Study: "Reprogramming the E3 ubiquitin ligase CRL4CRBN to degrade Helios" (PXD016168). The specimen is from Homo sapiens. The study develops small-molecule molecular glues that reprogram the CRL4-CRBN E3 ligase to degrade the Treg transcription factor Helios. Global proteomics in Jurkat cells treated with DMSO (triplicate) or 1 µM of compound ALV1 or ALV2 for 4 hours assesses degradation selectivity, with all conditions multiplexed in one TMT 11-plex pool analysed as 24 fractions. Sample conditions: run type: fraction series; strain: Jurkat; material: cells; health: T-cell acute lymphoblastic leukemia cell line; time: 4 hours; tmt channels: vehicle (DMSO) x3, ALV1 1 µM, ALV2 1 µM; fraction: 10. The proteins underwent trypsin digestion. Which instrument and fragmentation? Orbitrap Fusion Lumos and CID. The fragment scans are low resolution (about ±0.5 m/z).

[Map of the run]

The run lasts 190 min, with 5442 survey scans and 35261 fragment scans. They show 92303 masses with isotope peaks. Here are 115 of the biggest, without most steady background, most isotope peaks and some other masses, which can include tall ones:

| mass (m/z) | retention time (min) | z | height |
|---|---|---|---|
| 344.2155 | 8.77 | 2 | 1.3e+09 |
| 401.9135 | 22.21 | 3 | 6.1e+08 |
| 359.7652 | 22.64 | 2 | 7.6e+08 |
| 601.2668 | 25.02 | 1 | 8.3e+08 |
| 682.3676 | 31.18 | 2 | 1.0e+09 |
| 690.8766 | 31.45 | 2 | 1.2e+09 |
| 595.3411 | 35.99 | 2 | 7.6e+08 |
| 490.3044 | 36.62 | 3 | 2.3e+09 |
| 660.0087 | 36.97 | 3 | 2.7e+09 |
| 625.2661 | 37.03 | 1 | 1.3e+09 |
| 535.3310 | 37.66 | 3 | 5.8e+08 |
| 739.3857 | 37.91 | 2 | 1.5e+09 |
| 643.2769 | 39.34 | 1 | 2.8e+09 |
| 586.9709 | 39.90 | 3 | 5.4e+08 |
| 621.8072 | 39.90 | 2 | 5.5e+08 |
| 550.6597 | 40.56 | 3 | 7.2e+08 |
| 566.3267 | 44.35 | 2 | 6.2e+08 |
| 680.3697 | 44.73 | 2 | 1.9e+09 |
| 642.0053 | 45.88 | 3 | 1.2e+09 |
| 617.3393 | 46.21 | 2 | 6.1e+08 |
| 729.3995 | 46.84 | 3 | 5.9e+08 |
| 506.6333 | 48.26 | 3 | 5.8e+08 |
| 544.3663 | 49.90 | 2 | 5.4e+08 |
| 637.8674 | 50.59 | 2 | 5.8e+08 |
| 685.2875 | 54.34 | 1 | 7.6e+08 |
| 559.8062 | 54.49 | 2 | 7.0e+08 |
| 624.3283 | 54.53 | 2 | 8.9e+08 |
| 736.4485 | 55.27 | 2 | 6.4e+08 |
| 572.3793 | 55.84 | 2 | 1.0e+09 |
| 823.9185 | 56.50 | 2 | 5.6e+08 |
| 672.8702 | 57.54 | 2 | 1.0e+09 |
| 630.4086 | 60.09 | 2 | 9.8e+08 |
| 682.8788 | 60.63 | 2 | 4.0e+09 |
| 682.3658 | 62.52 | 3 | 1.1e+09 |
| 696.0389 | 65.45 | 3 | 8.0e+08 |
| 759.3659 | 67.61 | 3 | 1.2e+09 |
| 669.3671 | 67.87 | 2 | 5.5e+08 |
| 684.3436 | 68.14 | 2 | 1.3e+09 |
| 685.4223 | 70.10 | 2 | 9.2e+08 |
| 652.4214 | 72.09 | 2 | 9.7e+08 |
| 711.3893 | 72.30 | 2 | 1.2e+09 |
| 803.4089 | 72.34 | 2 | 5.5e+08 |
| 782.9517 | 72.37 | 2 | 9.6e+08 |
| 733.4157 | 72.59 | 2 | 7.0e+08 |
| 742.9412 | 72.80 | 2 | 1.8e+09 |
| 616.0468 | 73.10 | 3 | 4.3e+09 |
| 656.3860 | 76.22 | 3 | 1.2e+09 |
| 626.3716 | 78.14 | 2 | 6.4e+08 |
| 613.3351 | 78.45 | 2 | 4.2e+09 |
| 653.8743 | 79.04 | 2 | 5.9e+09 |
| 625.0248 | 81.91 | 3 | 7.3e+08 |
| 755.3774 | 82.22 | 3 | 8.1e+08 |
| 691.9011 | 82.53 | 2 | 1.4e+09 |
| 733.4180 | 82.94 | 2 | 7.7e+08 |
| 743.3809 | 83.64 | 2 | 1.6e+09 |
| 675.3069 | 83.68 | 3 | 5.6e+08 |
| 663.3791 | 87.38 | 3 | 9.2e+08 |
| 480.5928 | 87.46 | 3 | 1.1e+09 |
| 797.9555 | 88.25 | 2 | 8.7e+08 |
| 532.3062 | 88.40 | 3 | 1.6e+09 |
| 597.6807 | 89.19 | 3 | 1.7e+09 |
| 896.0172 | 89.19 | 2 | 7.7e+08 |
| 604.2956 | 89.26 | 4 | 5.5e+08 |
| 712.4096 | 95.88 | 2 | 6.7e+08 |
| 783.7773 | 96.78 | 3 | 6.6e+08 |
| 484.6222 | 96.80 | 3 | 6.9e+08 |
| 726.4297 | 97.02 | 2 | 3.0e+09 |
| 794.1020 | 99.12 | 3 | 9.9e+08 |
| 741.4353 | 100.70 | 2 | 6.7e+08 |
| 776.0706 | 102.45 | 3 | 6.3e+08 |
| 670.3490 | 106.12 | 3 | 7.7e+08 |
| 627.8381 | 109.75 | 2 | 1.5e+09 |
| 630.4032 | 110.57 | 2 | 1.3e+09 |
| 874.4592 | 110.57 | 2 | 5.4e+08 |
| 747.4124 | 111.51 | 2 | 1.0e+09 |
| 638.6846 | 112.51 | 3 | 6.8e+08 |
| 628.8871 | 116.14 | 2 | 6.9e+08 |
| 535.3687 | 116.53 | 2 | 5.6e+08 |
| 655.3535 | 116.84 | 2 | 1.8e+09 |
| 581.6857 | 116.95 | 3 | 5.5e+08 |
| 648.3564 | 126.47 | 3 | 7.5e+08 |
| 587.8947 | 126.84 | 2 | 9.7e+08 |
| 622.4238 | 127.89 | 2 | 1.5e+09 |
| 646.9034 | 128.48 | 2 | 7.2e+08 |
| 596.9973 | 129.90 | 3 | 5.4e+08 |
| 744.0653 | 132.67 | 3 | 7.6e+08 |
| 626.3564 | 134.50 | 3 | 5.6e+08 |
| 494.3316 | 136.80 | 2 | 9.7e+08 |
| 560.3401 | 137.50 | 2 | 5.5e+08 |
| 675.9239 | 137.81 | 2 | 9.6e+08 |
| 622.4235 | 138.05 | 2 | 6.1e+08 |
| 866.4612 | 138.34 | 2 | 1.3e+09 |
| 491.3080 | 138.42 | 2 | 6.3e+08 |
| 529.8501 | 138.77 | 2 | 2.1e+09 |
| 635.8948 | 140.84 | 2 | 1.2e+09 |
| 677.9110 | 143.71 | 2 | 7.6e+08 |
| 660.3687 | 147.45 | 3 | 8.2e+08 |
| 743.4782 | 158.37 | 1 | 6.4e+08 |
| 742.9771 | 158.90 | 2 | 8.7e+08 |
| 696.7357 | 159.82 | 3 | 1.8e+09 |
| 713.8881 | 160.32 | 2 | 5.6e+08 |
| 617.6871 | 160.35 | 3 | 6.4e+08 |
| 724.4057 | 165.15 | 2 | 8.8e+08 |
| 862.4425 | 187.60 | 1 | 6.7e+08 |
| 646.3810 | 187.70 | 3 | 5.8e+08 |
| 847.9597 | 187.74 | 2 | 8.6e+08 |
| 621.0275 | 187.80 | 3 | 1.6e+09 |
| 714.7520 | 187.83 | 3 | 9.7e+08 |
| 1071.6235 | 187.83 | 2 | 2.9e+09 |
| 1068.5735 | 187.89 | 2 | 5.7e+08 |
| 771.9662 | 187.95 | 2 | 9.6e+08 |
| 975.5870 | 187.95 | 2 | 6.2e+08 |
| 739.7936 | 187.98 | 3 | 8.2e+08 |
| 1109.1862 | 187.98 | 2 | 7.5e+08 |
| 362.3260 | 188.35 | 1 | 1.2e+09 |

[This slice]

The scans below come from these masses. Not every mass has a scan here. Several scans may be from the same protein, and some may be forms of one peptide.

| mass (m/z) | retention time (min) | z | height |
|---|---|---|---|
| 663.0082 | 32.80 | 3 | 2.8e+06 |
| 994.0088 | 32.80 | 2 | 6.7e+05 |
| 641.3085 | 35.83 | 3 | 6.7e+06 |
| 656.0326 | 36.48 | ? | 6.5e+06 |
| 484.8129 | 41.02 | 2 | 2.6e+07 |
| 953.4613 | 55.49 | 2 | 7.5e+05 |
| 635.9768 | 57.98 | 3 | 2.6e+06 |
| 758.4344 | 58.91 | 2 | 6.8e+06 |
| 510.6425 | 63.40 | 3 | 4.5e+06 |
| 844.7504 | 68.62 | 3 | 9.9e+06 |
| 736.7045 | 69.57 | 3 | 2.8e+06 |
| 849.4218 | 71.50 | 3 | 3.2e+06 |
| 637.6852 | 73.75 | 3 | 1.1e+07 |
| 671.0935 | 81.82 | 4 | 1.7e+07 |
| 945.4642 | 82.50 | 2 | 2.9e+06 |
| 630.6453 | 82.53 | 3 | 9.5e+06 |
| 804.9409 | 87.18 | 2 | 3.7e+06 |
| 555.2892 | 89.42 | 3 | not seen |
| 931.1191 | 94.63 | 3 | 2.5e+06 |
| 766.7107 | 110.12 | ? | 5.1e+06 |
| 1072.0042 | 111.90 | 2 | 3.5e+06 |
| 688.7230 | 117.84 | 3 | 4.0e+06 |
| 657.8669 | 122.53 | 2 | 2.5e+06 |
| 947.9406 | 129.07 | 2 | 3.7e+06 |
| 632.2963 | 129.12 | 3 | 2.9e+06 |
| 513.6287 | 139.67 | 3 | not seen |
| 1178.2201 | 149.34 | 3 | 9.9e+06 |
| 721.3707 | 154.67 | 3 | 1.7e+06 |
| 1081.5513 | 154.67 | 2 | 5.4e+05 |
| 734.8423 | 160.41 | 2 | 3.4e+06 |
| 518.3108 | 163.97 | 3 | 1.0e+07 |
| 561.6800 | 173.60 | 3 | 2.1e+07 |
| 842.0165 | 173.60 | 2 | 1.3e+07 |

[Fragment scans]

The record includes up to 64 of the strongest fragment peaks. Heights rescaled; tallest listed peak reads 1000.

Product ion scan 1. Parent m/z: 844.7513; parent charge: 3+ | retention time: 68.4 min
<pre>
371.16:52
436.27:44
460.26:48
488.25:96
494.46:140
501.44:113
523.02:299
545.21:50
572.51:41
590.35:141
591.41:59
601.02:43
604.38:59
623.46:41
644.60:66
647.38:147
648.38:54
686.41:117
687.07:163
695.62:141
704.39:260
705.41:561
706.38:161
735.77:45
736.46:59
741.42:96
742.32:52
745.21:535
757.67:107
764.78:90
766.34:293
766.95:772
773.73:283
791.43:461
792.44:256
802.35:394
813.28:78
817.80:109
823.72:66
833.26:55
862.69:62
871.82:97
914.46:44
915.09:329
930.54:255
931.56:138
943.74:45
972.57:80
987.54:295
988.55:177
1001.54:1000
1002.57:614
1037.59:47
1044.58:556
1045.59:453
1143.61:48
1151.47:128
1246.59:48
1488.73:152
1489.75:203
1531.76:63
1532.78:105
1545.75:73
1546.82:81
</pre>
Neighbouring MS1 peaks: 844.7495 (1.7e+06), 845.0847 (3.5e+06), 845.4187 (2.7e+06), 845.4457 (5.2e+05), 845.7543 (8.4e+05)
Shortlist:
- [TMT6plex]-TGSETPQAPM[Oxidation]SGVGPVSGGPGGFGR (prob. 99%)
Fragment matches: y4 436.27, y6 590.35, y7 647.38, y8 704.39, y9 791.43, y11 987.54, y11++ 494.46, y12 1044.58, y12++ 523.02, y13 1143.61, y13++ 572.51, y14++ 601.02, y15++ 644.60, y17 1531.76, y17++ 766.34, y20++ 914.46, b4 604.38, b5 705.41, b7 930.54, b8 1001.54, b8++ 501.44, b12++ 695.62, b13 1488.73, b13++ 745.21, b14 1545.75, b14++ 773.73, b16++ 871.82, b17++ 915.09, b18++ 943.74, b23++ 1151.47, b16-H2O++ 862.69, y8-H2O or b12-H2O++ 686.41, y18++ or b6 802.35, y6 M+1 591.41, y7 M+1 648.38, b5 M+1 706.38, y9 M+1 792.44, b7 M+1 931.56, y11 M+1 988.55, b8 M+1 1002.57, y12 M+1 1045.59, b14 M+1 1546.82

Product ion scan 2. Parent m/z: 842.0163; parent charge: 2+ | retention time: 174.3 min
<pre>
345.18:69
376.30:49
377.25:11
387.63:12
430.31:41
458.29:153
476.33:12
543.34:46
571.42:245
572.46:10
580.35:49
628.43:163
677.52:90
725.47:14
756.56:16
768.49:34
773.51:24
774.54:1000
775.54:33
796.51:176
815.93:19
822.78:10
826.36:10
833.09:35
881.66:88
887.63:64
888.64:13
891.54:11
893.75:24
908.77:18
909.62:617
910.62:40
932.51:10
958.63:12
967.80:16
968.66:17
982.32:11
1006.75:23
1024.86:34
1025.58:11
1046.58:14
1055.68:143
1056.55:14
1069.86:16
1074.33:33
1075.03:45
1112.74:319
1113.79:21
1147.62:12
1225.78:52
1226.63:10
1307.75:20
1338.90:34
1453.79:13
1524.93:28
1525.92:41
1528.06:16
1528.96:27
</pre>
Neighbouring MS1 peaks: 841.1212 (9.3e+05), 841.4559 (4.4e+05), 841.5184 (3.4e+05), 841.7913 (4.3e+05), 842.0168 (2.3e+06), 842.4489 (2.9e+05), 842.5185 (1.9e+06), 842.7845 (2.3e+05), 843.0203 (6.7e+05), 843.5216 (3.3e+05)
Shortlist:
- [TMT6plex]-DLIGPALPPGFK[TMT6plex] (prob. 99%)
Fragment matches: y1 376.30, y3 580.35, y4 677.52, y5 774.54, y6 887.63, y8 1055.68, y9 1112.74, y10 1225.78, y11 1338.90, b1 345.18, b2 458.29, b3 571.42, b4 628.43, b6 796.51, b7 909.62, b8 1006.75, b11 1307.75, b7-H2O 891.54, a2 430.31, a3 543.34, a6 768.49, a7 881.66, p-H2O++ 833.09, y1 M+1 377.25, b3 M+1 572.46, y5 M+1 775.54, y6 M+1 888.64, b7 M+1 910.62, y8 M+1 1056.55, y9 M+1 1113.79, y10 M+1 1226.63

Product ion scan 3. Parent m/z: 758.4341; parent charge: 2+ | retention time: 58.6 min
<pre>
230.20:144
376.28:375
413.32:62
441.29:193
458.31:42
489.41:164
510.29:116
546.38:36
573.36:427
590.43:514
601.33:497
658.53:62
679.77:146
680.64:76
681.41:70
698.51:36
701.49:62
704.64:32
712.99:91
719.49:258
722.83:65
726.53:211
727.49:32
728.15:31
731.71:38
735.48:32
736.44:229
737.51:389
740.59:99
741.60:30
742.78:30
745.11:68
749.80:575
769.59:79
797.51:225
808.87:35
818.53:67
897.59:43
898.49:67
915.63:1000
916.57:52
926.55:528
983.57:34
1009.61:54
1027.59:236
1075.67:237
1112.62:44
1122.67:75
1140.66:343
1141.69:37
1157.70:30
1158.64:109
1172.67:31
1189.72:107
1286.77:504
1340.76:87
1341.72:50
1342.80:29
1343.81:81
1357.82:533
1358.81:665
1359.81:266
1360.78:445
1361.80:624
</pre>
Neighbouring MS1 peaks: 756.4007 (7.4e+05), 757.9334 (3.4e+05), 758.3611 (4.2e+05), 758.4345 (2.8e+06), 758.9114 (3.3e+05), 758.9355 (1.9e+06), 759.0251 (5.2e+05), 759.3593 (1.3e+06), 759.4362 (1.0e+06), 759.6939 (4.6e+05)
Shortlist:
- [TMT6plex]-PNC[Carbamidomethyl]PVETLK[TMT6plex] (prob. 99%)
Fragment matches: y1 376.28, y2 489.41, y3 590.43, y4 719.49, y5 818.53, y6 915.63, y6++ 458.31, y7 1075.67, y8 1189.72, b2 441.29, b3 601.33, b4 698.51, b5 797.51, b6 926.55, b7 1027.59, b8 1140.66, y4-H2O 701.49, y6-H2O 897.59, y8-NH3 1172.67, b7-H2O 1009.61, b8-H2O 1122.67, a2 413.32, a3 573.36, a8 1112.62, p-H2O++ 749.80, y6 M+1 916.57, b8 M+1 1141.69

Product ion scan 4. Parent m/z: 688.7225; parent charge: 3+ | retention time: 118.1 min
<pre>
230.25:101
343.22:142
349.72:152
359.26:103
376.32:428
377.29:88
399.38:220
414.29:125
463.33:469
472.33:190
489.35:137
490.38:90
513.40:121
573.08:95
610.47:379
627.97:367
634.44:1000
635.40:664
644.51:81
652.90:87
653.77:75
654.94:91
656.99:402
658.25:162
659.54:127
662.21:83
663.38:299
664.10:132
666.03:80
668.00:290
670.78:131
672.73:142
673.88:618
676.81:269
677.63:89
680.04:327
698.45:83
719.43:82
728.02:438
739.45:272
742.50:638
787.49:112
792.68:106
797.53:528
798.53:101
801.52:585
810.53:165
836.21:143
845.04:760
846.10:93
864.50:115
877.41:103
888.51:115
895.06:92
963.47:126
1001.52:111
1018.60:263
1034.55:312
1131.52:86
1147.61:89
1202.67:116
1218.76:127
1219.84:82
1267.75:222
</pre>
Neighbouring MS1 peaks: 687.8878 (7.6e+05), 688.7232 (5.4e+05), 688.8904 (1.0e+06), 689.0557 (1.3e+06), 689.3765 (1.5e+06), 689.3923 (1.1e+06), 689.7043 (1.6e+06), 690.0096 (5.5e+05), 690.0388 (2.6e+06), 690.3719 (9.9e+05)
Shortlist:
- K[TMT6plex]NPEVPVNFAEFSK[TMT6plex] (prob. 80%)
- [TMT6plex]-KNPEVPVNFAEFSK[TMT6plex] (prob. 15%)
The doubt is over which residue is modified.
Fragment matches, assuming the first: y1 376.32, y2 463.33, y3 610.47, y4 739.45, y5 810.53, y9 1267.75, y9++ 634.44, b2 472.33, b4 698.45, b4++ 349.72, b5 797.53, b5++ 399.38, b9++ 627.97, b10++ 663.38, b11++ 728.02, b12++ 801.52, b13++ 845.04, y1-NH3 359.26, b13-H2O++ 836.21, y1 M+1 377.29, b5 M+1 798.53

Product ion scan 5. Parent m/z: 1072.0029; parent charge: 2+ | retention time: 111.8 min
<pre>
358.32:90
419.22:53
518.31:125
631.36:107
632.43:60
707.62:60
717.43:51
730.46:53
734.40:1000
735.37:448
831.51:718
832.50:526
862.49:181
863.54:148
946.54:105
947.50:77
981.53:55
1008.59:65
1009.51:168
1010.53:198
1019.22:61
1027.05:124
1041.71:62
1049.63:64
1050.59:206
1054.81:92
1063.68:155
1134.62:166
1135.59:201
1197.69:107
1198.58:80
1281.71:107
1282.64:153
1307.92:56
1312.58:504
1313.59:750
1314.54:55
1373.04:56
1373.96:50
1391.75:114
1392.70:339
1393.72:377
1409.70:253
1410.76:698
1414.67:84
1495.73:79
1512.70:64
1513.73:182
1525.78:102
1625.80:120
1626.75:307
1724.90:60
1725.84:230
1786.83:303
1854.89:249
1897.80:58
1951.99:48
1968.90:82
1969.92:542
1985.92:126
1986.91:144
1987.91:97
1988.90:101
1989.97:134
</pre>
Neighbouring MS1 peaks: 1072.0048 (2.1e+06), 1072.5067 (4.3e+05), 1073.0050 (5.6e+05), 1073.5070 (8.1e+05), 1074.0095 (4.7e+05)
Shortlist:
- [TMT6plex]-QC[Carbamidomethyl]TDQFGMDTVLVEDR (prob. 99%)
Fragment matches: y3 419.22, y5 631.36, y6 730.46, y7 831.51, y8 946.54, y10 1134.62, y11 1281.71, y12 1409.70, b1 358.32, b4 734.40, b5 862.49, b6 1009.51, b8 1197.69, b9 1312.58, b11 1512.70, b13 1724.90, b15 1968.90, y12-H2O 1391.75, y12-NH3 1392.70, b4-NH3 717.43, b7-NH3 1049.63, b11-NH3 1495.73, b15-NH3 1951.99, a6 981.53, y4 or b2 518.31, y14 or b12 1625.80, b4 M+1 735.37, y8 M+1 947.50, b8 M+1 1198.58

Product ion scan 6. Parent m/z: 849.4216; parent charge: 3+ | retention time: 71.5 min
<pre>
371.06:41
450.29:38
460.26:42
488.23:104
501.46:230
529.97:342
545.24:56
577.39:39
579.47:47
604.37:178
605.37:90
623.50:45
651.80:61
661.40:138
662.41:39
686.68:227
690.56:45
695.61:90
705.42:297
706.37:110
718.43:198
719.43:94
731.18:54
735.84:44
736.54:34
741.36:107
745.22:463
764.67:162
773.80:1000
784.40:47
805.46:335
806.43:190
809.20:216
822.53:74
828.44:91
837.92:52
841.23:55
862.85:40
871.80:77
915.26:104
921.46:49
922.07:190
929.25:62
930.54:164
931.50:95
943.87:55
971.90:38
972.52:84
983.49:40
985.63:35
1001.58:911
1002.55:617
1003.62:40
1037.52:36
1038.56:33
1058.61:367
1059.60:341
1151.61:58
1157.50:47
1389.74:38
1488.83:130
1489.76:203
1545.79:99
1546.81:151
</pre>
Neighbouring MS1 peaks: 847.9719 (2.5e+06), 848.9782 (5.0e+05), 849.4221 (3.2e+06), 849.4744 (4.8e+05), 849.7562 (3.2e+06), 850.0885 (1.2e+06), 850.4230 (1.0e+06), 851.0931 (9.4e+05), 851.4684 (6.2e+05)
Compared with scan 1, this peptide measures about 14.01 Da heavier. The peaks in common include scan 1's b5, b7, b12++, b13, b13++ and b17++. Moved by the same mass: that scan's y4 to 450.29, y7 to 661.40, y8 to 718.43, y9 to 805.46, y12 to 1058.61.
Shortlist:
- [TMT6plex]-TGSETPQAPM[Oxidation]SGVGPVSGGPGGFGR[Methyl] (prob. 85%)
- none of these (prob. 15%)
Fragment matches: y4 450.29, y7 661.40, y8 718.43, y9 805.46, y12 1058.61, y12++ 529.97, y13++ 579.47, y18++ 809.20, y20++ 921.46, b5 705.42, b7 930.54, b12 1389.74, b12++ 695.61, b13 1488.83, b13++ 745.22, b17++ 915.26, b6-H2O 784.40, b12-H2O++ 686.68, b13-H2O++ 735.84, y11++ or b8++ 501.46, y6 or b4 604.37, b14-H2O++ or y17-H2O++ 764.67, y17++ or b14++ 773.80, y11 or b8 1001.58, y17 or b14 1545.79, y7 M+1 662.41, b5 M+1 706.37, y8 M+1 719.43, y9 M+1 806.43, b7 M+1 931.50

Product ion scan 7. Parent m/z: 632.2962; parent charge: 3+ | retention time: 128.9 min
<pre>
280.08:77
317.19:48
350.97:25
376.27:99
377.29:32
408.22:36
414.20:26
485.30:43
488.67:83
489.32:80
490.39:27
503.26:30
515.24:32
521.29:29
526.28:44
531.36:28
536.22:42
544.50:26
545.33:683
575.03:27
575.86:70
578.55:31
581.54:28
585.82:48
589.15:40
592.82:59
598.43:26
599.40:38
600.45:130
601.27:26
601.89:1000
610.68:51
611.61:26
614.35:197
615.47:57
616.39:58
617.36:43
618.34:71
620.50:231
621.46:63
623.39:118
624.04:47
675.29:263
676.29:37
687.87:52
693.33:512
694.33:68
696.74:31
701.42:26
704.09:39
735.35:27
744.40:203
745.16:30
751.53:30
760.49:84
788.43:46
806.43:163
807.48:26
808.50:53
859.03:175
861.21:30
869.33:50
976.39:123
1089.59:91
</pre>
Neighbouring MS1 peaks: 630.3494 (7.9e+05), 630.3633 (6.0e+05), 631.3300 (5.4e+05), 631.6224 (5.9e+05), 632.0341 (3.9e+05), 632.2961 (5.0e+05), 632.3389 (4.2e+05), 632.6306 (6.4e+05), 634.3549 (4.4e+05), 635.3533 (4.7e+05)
Shortlist:
- [TMT6plex]-SPAESC[Carbamidomethyl]DLLGDIQTC[Carbamidomethyl] (prob. 99%)
Fragment matches: y2 280.08, y3 408.22, y4 521.29, y6 693.33, y7 806.43, b1 317.19, b2 414.20, b3 485.30, b4 614.35, b5 701.42, b7 976.39, b7++ 488.67, b8 1089.59, b8++ 545.33, b9++ 601.89, b11++ 687.87, b12++ 744.40, b13++ 808.50, b14++ 859.03, y4-H2O 503.26, y6-H2O 675.29, y7-H2O 788.43, b4 M+1 615.47, y6 M+1 694.33, y7 M+1 807.48

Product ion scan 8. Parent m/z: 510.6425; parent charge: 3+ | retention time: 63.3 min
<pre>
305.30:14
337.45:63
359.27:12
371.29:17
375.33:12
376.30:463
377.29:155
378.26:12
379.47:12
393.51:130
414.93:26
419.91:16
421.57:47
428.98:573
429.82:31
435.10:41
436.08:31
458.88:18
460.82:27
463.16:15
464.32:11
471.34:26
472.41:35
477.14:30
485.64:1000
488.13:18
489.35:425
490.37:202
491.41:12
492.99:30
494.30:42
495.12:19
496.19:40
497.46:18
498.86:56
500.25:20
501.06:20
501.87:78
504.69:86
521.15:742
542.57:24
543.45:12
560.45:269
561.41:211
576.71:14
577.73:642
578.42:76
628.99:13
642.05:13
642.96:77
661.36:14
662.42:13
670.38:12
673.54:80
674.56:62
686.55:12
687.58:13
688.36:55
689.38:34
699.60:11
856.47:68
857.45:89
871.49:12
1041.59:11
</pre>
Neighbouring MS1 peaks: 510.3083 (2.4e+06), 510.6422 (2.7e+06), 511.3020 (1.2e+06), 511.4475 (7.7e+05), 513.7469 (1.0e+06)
Shortlist:
- [TMT6plex]-EQSNPALAIK[TMT6plex] via the M+1 peak (prob. 98%)
Fragment matches: y1 376.30, y2 489.35, y3 560.45, y4 673.54, y4++ 337.45, y6++ 421.57, b4 688.36, b5++ 393.51, b6 856.47, b6++ 428.98, b7++ 485.64, b8++ 521.15, b9++ 577.73, y2-H2O 471.34, y2-NH3 472.41, p-H2O+++ 504.69, y1 M+1 377.29

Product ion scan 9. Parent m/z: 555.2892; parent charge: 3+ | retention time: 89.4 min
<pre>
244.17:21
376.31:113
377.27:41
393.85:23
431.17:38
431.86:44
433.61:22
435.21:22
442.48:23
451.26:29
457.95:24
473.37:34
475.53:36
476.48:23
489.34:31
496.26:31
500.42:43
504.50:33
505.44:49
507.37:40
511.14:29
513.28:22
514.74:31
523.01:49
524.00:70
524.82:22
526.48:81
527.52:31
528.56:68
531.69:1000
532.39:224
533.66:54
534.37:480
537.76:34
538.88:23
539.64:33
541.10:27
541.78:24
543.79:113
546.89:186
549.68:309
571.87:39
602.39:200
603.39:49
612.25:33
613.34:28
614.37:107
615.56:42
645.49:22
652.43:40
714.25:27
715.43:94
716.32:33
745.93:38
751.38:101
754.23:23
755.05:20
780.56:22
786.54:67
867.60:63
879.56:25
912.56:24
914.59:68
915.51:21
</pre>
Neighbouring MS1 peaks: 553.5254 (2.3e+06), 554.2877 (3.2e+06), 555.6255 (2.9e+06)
Shortlist: unknown

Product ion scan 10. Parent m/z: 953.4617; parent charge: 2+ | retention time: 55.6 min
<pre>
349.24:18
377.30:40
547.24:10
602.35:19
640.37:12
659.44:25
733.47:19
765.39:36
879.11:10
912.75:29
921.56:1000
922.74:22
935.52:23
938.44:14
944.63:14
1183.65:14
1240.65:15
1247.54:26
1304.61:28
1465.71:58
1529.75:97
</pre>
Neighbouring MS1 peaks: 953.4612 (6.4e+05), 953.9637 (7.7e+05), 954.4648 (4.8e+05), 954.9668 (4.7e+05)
Shortlist:
- [TMT6plex]-FPQGPPSQM[Oxidation]GSPMGSR (prob. 85%)
- [TMT6plex]-FPQGPPSQMGSPM[Oxidation]GSR (prob. 5%)
The doubt is over which residue is modified.
Fragment matches, assuming the first: y5 547.24, y12 1247.54, y13 1304.61, y15 1529.75, y15++ 765.39, b1 377.30, b3 602.35, b4 659.44, a1 349.24

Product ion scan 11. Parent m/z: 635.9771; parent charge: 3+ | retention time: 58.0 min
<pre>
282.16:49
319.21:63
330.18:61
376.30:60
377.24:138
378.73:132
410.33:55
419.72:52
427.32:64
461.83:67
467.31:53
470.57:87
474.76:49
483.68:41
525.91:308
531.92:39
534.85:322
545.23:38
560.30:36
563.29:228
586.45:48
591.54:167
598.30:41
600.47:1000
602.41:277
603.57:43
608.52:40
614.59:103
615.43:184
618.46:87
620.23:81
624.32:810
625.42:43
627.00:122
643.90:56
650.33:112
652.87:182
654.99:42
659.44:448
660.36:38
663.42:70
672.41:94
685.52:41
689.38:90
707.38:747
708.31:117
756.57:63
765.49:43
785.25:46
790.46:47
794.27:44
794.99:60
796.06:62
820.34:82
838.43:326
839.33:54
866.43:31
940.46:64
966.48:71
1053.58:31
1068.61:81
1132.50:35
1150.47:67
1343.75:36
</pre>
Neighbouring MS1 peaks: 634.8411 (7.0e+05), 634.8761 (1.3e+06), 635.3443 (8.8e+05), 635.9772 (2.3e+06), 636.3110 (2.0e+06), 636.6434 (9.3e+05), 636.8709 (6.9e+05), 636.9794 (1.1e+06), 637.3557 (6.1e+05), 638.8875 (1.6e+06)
Same neutral mass as scan 10, at another charge, but 2 min later. A modification may sit on another residue here, which would move the fragments between the two sites. Recurring here: that scan's b1, b3, b4 and y15++.
Shortlist:
- [TMT6plex]-FPQGPPSQMGSPM[Oxidation]GSR (prob. 99%)
Fragment matches: y3 319.21, y5 563.29, y5++ 282.16, y6 650.33, y7 707.38, y8 838.43, y8++ 419.72, y9 966.48, y9++ 483.68, y10 1053.58, y11 1150.47, y12++ 624.32, y13++ 652.87, y15++ 765.49, b1 377.24, b3 602.41, b4 659.44, b5 756.57, b5++ 378.73, b7 940.46, b8 1068.61, b8++ 534.85, b9++ 600.47, b11 1343.75, b11++ 672.41, b15++ 866.43, y5-H2O 545.23, y7-H2O 689.38, y9-H2O++ 474.76, y11-H2O 1132.50, y12-H2O++ 615.43, y13-H2O++ 643.90, b8-H2O++ 525.91, b9-H2O++ 591.54, b11-H2O++ 663.42, b3 M+1 603.57, b4 M+1 660.36, y7 M+1 708.31, y8 M+1 839.33

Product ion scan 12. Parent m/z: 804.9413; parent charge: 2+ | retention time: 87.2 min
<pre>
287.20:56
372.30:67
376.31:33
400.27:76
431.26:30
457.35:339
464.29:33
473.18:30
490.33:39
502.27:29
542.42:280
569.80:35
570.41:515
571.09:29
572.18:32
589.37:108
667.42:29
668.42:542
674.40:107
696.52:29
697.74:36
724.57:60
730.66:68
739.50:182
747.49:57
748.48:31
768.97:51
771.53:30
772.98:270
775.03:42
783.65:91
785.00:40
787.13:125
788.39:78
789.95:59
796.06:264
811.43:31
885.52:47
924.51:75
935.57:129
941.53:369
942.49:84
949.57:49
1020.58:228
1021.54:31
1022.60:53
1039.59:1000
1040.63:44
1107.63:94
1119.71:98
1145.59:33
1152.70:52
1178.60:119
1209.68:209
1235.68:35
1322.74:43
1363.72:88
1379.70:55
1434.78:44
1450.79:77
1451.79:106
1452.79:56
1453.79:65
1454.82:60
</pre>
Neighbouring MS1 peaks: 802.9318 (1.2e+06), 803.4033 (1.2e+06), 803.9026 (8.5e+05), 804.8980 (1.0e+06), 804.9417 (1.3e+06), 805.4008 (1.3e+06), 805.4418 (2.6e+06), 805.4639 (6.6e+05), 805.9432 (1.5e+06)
Shortlist:
- [TMT6plex]-GIGLPGPNPSPMSR (prob. 99%)
Fragment matches: y4 490.33, y6 674.40, y7 788.39, y8 885.52, y9 942.49, y10 1039.59, y11 1152.70, y12 1209.68, y13 1322.74, b1 287.20, b2 400.27, b3 457.35, b4 570.41, b5 667.42, b6 724.57, b8 935.57, b10 1119.71, b13 1434.78, y4-NH3 473.18, y9-H2O 924.51, y10-NH3 1022.60, a2 372.30, a4 542.42, a6 696.52, p-H2O++ 796.06, y10 M+1 1040.63

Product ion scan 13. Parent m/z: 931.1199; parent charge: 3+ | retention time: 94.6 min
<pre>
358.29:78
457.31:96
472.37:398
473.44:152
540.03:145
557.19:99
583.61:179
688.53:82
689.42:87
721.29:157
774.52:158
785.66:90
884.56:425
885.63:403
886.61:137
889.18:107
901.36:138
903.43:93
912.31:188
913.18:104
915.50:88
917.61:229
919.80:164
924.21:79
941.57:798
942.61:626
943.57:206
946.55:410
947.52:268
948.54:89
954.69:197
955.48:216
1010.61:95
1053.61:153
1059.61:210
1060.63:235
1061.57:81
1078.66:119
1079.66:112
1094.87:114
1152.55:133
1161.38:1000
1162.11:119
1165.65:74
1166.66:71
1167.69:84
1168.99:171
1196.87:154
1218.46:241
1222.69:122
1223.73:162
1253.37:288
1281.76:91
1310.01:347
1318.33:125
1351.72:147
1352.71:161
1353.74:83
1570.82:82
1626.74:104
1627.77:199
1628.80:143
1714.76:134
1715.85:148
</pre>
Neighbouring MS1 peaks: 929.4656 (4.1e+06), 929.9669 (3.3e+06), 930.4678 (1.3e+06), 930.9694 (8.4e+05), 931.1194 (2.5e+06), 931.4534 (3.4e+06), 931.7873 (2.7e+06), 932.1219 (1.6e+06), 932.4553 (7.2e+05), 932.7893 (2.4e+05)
Shortlist:
- [TMT6plex]-QVSTEGDLYEC[Carbamidomethyl]DSHGPVTDALIR (prob. 99%)
Fragment matches: y4 472.37, y6 688.53, y8 884.56, y9 941.57, y10 1078.66, y10++ 540.03, y11 1165.65, y11++ 583.61, y13++ 721.29, y14++ 785.66, b1 358.29, b2 457.31, b5 774.52, b7 946.55, b8 1059.61, b9 1222.69, b10 1351.72, b12 1626.74, b15++ 954.69, y10-H2O 1060.63, y4 M+1 473.44, b7 M+1 947.52, y10-H2O M+1 1061.57

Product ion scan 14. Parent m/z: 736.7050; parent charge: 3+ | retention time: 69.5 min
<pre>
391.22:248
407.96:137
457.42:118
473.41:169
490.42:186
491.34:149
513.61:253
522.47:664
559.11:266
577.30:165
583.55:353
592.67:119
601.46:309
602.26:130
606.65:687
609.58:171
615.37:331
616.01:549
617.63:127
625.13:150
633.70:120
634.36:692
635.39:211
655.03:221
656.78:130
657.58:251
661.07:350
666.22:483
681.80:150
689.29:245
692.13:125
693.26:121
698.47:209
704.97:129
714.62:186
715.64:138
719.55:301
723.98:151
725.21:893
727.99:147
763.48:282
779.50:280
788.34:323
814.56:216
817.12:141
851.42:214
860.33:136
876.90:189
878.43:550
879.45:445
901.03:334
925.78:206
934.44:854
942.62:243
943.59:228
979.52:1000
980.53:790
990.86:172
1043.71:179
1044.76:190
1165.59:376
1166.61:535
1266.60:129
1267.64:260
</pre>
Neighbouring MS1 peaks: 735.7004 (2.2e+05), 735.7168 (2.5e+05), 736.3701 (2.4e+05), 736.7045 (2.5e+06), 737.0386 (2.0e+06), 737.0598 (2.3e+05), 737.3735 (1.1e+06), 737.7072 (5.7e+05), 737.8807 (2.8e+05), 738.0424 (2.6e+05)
Shortlist: no reliable match

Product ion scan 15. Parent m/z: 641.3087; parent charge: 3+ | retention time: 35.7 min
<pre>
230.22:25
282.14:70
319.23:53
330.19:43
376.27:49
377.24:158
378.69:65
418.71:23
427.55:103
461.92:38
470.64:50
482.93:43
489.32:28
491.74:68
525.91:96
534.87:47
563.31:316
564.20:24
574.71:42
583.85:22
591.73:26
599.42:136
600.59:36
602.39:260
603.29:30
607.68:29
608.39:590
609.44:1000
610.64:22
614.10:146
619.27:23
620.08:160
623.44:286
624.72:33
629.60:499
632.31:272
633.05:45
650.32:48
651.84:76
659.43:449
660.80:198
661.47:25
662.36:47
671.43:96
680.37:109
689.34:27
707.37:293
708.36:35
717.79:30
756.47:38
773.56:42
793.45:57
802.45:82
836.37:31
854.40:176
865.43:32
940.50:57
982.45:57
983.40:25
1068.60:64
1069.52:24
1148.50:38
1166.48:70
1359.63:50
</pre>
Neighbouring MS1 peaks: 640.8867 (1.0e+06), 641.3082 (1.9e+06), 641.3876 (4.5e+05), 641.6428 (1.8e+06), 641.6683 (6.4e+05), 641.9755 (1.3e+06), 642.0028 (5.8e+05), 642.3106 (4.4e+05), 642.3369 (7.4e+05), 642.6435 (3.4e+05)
Compared with scan 11, the neutral mass is about 15.99 Da heavier. Recurring here: scan 11's b7, b8, b8++, y3, y5, y5++, y6 and y7. Shifted by that mass, divided by the ion's charge: that scan's b9++ to 608.39, b11 to 1359.63, b11++ to 680.37, y8 to 854.40, y9 to 982.45.
Shortlist:
- [TMT6plex]-FPQGPPSQM[Oxidation]GSPM[Oxidation]GSR (prob. 99%)
Fragment matches: y3 319.23, y5 563.31, y5++ 282.14, y6 650.32, y7 707.37, y8 854.40, y9 982.45, y9++ 491.74, y11 1166.48, y11++ 583.85, y13++ 660.80, y15++ 773.56, b1 377.24, b3 602.39, b4 659.43, b5 756.47, b7 940.50, b8 1068.60, b8++ 534.87, b9++ 608.39, b11 1359.63, b11++ 680.37, b13++ 802.45, y7-H2O 689.34, y11-H2O 1148.50, y12-H2O++ 623.44, y13-H2O++ 651.84, b8-H2O++ 525.91, b9-H2O++ 599.42, b11-H2O++ 671.43, b13-H2O++ 793.45, b15-H2O++ 865.43, y8++ or b6++ 427.55, y12++ or y6-H2O 632.31, y5 M+1 564.20, b3 M+1 603.29, y7 M+1 708.36, y9 M+1 983.40

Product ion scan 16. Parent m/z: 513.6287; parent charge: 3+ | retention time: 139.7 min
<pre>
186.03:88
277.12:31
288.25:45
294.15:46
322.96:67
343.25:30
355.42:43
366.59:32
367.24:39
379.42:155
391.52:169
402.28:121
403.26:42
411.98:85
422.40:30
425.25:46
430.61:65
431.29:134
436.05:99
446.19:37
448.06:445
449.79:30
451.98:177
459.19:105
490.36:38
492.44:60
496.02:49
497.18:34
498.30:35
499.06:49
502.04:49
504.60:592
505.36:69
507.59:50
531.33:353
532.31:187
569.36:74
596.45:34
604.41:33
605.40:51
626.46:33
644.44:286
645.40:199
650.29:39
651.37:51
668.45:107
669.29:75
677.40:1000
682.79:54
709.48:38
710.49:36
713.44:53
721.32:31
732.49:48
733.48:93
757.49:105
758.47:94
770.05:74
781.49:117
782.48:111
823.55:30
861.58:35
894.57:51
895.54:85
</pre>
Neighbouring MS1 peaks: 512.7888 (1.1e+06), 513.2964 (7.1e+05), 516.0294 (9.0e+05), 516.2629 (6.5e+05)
Shortlist: unidentified

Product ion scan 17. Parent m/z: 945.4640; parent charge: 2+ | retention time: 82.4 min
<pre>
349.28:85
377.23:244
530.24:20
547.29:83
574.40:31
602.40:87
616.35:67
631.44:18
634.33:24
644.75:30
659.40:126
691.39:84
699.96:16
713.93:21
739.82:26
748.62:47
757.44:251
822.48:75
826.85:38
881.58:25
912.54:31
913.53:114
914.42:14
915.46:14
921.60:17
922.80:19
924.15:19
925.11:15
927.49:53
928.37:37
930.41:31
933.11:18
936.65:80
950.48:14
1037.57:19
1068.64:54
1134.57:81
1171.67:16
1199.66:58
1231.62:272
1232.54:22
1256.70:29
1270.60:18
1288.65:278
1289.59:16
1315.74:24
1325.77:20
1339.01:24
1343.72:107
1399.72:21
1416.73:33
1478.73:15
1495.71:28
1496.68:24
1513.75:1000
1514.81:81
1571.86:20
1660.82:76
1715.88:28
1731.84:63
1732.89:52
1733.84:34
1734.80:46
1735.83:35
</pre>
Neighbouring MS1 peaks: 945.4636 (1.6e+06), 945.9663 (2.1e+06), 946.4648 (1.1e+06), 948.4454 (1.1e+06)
Relative to scan 10, this peptide measures about 16.00 Da lighter. Recurring here: scan 10's b1, b3, b4 and y5. Moved by the same mass, divided by the ion's charge: scan 10's y12 to 1231.62, y13 to 1288.65, y15 to 1513.75, y15++ to 757.44.
Shortlist:
- [TMT6plex]-FPQGPPSQMGSPMGSR (prob. 99%)
Fragment matches: y5 547.29, y6 634.33, y7 691.39, y8 822.48, y11 1134.57, y12 1231.62, y13 1288.65, y13++ 644.75, y14 1416.73, y15 1513.75, y15++ 757.44, b1 377.23, b3 602.40, b4 659.40, b8 1068.64, b9 1199.66, b10 1256.70, b11 1343.72, b13 1571.86, b15 1715.88, y5-NH3 530.24, y13-H2O 1270.60, y14-NH3 1399.72, y15-H2O 1495.71, a1 349.28, a3 574.40, a7 912.54, a11 1315.74, p-H2O++ 936.65, y12 M+1 1232.54, y13 M+1 1289.59, y15 M+1 1514.81

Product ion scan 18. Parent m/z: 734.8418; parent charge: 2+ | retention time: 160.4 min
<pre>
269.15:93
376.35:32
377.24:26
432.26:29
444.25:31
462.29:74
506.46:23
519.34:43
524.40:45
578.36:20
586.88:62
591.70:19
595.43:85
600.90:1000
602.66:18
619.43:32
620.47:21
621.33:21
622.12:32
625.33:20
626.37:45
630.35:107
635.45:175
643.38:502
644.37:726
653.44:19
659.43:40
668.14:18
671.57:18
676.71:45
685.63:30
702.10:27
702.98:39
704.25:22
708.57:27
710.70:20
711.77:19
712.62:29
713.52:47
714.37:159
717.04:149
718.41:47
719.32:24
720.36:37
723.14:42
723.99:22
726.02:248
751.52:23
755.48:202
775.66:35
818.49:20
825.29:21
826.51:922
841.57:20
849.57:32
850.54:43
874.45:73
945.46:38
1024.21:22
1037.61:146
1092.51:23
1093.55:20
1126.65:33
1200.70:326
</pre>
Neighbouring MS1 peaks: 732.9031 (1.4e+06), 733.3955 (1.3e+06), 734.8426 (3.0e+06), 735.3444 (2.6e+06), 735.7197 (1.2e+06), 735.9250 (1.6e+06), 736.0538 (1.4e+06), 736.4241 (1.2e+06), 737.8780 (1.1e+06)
Shortlist:
- [TMT6plex]-FFAC[Carbamidomethyl]APNYSY (prob. 99%)
Fragment matches: y2 269.15, y3 432.26, y5 643.38, y6 714.37, y7 874.45, y8 945.46, y9 1092.51, b2 524.40, b3 595.43, b4 755.48, b5 826.51, b7 1037.61, b8 1200.70, y5-H2O 625.33, y5-NH3 626.37, b2-H2O 506.46, p-H2O++ 726.02, y9 M+1 1093.55

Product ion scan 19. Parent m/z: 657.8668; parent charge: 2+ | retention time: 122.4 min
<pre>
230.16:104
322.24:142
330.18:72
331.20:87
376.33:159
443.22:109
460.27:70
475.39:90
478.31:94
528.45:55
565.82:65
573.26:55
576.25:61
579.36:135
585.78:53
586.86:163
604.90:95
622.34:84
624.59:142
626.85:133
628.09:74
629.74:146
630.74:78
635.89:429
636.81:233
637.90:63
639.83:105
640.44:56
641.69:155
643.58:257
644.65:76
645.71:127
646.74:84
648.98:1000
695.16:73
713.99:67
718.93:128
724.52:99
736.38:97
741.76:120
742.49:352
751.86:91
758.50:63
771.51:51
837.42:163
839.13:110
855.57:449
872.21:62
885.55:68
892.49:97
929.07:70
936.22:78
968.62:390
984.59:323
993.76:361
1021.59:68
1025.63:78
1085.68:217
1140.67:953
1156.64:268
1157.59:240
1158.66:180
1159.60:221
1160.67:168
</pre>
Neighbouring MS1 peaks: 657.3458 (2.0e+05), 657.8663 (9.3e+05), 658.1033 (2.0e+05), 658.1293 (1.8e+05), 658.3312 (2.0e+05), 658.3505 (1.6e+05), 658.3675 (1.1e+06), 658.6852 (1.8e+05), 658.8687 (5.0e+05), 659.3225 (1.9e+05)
Shortlist:
- [TMT6plex]-TFTYLLGDR (prob. 99%)
Fragment matches: y5 573.26, y6 736.38, y7 837.42, y8 984.59, b1 331.20, b2 478.31, b3 579.36, b4 742.49, b5 855.57, b6 968.62, b7 1025.63, b8 1140.67, y3-NH3 330.18, b4-H2O 724.52, p-H2O++ 648.98

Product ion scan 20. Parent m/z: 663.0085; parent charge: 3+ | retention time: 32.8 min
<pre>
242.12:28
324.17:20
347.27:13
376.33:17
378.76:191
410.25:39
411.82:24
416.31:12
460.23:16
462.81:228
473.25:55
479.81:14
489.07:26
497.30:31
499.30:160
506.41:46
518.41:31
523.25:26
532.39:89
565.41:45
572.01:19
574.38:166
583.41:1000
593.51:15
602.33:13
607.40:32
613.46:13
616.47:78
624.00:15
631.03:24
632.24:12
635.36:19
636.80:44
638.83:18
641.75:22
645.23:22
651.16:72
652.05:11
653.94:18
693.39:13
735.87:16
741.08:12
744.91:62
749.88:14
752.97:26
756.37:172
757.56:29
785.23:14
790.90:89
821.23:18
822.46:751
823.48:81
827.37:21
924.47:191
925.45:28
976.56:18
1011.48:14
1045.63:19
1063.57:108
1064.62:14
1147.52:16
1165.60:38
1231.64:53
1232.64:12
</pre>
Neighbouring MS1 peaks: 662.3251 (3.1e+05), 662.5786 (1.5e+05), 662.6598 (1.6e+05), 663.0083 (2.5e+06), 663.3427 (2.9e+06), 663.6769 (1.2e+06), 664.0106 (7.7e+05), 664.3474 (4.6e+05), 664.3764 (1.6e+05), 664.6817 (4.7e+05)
Shortlist:
- [TMT6plex]-TPAPPEPGSPAPGEGPSGR (prob. 99%)
Fragment matches: y5 473.25, y8 756.37, y8++ 378.76, y9 827.37, y10 924.47, y10++ 462.81, y11 1011.48, y11++ 506.41, y13 1165.60, y13++ 583.41, y16++ 744.91, b3 499.30, b6 822.46, b9 1063.57, b9++ 532.39, b11 1231.64, b11++ 616.47, y11-H2O++ 497.30, y13-H2O++ 574.38, b2-H2O 410.25, b9-H2O++ 523.25, b11-H2O++ 607.40, y8 M+1 757.56, b6 M+1 823.48, y10 M+1 925.45, b9 M+1 1064.62, b11 M+1 1232.64

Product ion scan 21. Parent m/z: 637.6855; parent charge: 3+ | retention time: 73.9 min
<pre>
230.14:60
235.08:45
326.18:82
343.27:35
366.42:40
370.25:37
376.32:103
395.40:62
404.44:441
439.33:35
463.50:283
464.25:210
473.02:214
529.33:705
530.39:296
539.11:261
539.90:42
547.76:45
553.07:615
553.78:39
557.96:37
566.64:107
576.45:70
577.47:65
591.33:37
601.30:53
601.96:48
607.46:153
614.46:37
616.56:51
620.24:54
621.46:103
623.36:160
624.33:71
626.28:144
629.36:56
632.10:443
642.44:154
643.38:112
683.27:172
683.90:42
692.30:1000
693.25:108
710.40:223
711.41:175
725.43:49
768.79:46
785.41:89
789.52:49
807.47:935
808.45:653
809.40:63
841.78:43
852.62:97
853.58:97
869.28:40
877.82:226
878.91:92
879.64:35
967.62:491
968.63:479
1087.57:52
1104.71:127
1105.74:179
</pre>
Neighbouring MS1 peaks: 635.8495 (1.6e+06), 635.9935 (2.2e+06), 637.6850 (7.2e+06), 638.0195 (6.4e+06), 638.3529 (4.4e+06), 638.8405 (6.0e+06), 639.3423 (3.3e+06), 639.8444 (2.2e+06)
Shortlist:
- [TMT6plex]-IADIPIDHPSC[Carbamidomethyl]SK[TMT6plex] (prob. 99%)
Fragment matches: y1 376.32, y2 463.50, y3 623.36, y4 710.40, y5 807.47, y5++ 404.44, y6++ 473.02, y10++ 692.30, b1 343.27, b3 529.33, b4 642.44, b6 852.62, b7 967.62, b8 1104.71, b8++ 553.07, b9++ 601.30, y5-H2O 789.52, a4 614.46, p-H2O+++ 632.10, y3 M+1 624.33

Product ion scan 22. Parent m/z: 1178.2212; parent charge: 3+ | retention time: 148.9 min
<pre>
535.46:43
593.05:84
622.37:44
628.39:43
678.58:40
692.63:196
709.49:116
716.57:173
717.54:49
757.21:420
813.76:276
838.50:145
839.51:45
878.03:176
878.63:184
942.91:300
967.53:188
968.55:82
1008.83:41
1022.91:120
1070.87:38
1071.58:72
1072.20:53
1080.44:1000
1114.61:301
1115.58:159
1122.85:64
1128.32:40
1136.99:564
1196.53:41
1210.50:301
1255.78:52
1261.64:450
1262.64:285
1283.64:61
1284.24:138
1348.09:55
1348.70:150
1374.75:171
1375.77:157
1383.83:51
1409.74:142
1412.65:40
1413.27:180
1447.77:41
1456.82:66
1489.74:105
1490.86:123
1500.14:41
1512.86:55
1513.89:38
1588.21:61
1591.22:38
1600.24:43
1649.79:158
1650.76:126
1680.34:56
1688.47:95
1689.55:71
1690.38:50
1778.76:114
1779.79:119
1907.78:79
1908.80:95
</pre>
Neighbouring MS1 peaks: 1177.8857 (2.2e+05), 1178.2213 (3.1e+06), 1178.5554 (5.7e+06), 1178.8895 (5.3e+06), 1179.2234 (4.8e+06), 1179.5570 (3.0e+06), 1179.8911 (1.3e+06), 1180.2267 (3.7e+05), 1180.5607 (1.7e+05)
Shortlist:
- [TMT6plex]-EK[TMT6plex]PPC[Carbamidomethyl]NAQELEEC[Carbamidomethyl]DIFFEESSSLC[Carbamidomethyl]R (prob. 99%)
Fragment matches: y4 535.46, y5 622.37, y6 709.49, y7 838.50, y8 967.53, y9 1114.61, y10 1261.64, y11 1374.75, y12 1489.74, y13 1649.79, y14 1778.76, y15 1907.78, b2 716.57, b6++ 593.05, b7 1255.78, b7++ 628.39, b8 1383.83, b8++ 692.63, b9 1512.86, b9++ 757.21, b11++ 878.03, b12++ 942.91, b13++ 1022.91, b14++ 1080.44, b15++ 1136.99, b16++ 1210.50, b17++ 1283.64, b19++ 1412.65, b21-H2O++ 1490.86, b10++ or b3 813.76, b2 M+1 717.54, y7 M+1 839.51, y8 M+1 968.55, y9 M+1 1115.58, y10 M+1 1262.64, y11 M+1 1375.77, b9 M+1 1513.89, y13 M+1 1650.76, y14 M+1 1779.79, y15 M+1 1908.80

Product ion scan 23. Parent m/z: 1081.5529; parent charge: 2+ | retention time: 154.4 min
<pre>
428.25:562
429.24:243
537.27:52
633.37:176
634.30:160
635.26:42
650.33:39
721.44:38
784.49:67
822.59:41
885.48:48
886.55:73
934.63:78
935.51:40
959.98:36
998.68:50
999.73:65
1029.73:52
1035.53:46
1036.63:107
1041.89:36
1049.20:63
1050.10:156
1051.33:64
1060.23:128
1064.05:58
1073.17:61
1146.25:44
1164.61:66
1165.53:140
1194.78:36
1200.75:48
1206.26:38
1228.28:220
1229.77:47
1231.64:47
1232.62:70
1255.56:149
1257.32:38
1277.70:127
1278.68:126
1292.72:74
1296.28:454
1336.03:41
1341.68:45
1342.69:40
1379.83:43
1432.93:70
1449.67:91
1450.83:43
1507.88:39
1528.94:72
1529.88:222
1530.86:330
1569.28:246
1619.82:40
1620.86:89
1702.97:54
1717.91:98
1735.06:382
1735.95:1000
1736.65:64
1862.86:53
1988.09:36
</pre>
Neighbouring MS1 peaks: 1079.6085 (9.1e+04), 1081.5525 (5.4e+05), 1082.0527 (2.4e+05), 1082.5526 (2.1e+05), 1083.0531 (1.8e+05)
Shortlist:
- [TMT6plex]-AC[Carbamidomethyl]GDSTLTQ[Deamidated]ITAGLDPVGR (prob. 95%)
Fragment matches: y4 428.25, y8 784.49, y9 885.48, y10 998.68, y13 1341.68, y15 1529.88, b4 633.37, b7 934.63, b8 1035.53, b9 1164.61, b10 1277.70, b12 1449.67, b14 1619.82, b15 1735.06, b18 1988.09, b12-NH3 1432.93, b15-NH3 1717.91, b7 M+1 935.51, b10 M+1 1278.68, y13 M+1 1342.69, b12 M+1 1450.83

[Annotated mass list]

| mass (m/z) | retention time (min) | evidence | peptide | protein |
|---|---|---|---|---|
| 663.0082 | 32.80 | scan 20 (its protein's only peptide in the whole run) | [TMT6plex]-TPAPPEPGSPAPGEGPSGR | TFPT (rests on one peptide) |
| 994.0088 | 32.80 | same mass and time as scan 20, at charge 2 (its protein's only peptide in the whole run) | [TMT6plex]-TPAPPEPGSPAPGEGPSGR | TFPT (rests on one peptide) |
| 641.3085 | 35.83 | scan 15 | [TMT6plex]-FPQGPPSQM[Oxidation]GSPM[Oxidation]GSR | PSPC1 |
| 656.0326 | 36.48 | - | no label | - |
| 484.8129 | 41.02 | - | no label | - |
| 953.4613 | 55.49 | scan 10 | [TMT6plex]-FPQGPPSQM[Oxidation]GSPMGSR (site uncertain) | PSPC1 |
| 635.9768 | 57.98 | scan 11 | [TMT6plex]-FPQGPPSQMGSPM[Oxidation]GSR | PSPC1 |
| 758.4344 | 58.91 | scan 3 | [TMT6plex]-PNC[Carbamidomethyl]PVETLK[TMT6plex] | CDK7 |
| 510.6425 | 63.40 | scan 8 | [TMT6plex]-EQSNPALAIK[TMT6plex] via the M+1 peak | CDK7 |
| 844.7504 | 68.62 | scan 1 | [TMT6plex]-TGSETPQAPM[Oxidation]SGVGPVSGGPGGFGR | PSPC1 |
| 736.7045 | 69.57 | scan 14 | no label | - |
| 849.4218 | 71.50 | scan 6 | [TMT6plex]-TGSETPQAPM[Oxidation]SGVGPVSGGPGGFGR[Methyl] | PSPC1 |
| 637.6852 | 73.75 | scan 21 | [TMT6plex]-IADIPIDHPSC[Carbamidomethyl]SK[TMT6plex] | SNIP1 |
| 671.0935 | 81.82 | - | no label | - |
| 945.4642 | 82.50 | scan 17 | [TMT6plex]-FPQGPPSQMGSPMGSR | PSPC1 |
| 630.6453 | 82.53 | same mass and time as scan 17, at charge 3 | [TMT6plex]-FPQGPPSQMGSPMGSR | PSPC1 |
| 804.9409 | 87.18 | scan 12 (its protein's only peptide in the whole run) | [TMT6plex]-GIGLPGPNPSPMSR | DERPC (rests on one peptide) |
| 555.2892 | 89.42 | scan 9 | no label | - |
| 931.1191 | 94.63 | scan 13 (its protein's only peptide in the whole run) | [TMT6plex]-QVSTEGDLYEC[Carbamidomethyl]DSHGPVTDALIR | ZNF543 (rests on one peptide) |
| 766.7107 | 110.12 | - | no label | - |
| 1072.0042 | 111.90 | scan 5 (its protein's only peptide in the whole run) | [TMT6plex]-QC[Carbamidomethyl]TDQFGMDTVLVEDR | FAM20B (rests on one peptide) |
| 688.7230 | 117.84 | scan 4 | K[TMT6plex]NPEVPVNFAEFSK[TMT6plex] (site uncertain) | HMGB3 |
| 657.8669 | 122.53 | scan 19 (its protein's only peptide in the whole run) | [TMT6plex]-TFTYLLGDR | ETHE1 (rests on one peptide) |
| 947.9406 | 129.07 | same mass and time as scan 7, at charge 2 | [TMT6plex]-SPAESC[Carbamidomethyl]DLLGDIQTC[Carbamidomethyl] | MYBBP1A |
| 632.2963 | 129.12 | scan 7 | [TMT6plex]-SPAESC[Carbamidomethyl]DLLGDIQTC[Carbamidomethyl] | MYBBP1A |
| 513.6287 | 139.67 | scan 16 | no label | - |
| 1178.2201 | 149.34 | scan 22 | [TMT6plex]-EK[TMT6plex]PPC[Carbamidomethyl]NAQELEEC[Carbamidomethyl]DIFFEESSSLC[Carbamidomethyl]R | NUDCD1 |
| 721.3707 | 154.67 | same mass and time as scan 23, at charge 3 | [TMT6plex]-AC[Carbamidomethyl]GDSTLTQ[Deamidated]ITAGLDPVGR | GNB2 |
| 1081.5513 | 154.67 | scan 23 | [TMT6plex]-AC[Carbamidomethyl]GDSTLTQ[Deamidated]ITAGLDPVGR | GNB2 |
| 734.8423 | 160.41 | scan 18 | [TMT6plex]-FFAC[Carbamidomethyl]APNYSY | NUDCD1 |
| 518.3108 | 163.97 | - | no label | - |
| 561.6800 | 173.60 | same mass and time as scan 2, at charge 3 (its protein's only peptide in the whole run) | [TMT6plex]-DLIGPALPPGFK[TMT6plex] | GPALPP1 (rests on one peptide) |
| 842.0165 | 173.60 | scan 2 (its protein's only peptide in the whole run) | [TMT6plex]-DLIGPALPPGFK[TMT6plex] | GPALPP1 (rests on one peptide) |

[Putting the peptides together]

- Scans 1, 6, 10, 11, 15 and 17: 2 peptides of Paraspeckle component 1 (PSPC1, Q8WXF1). These scans cover residues 467-507 of its 523 residues.
- Scans 3 and 8: 2 peptides of Cyclin-dependent kinase 7 (CDK7, P50613). These scans cover residues 310-328 of its 346 residues.
- Scans 18 and 22: 2 peptides of NudC domain-containing protein 1 (NUDCD1, Q96RS6). These scans cover residues 398-422 and 498-507 of its 583 residues.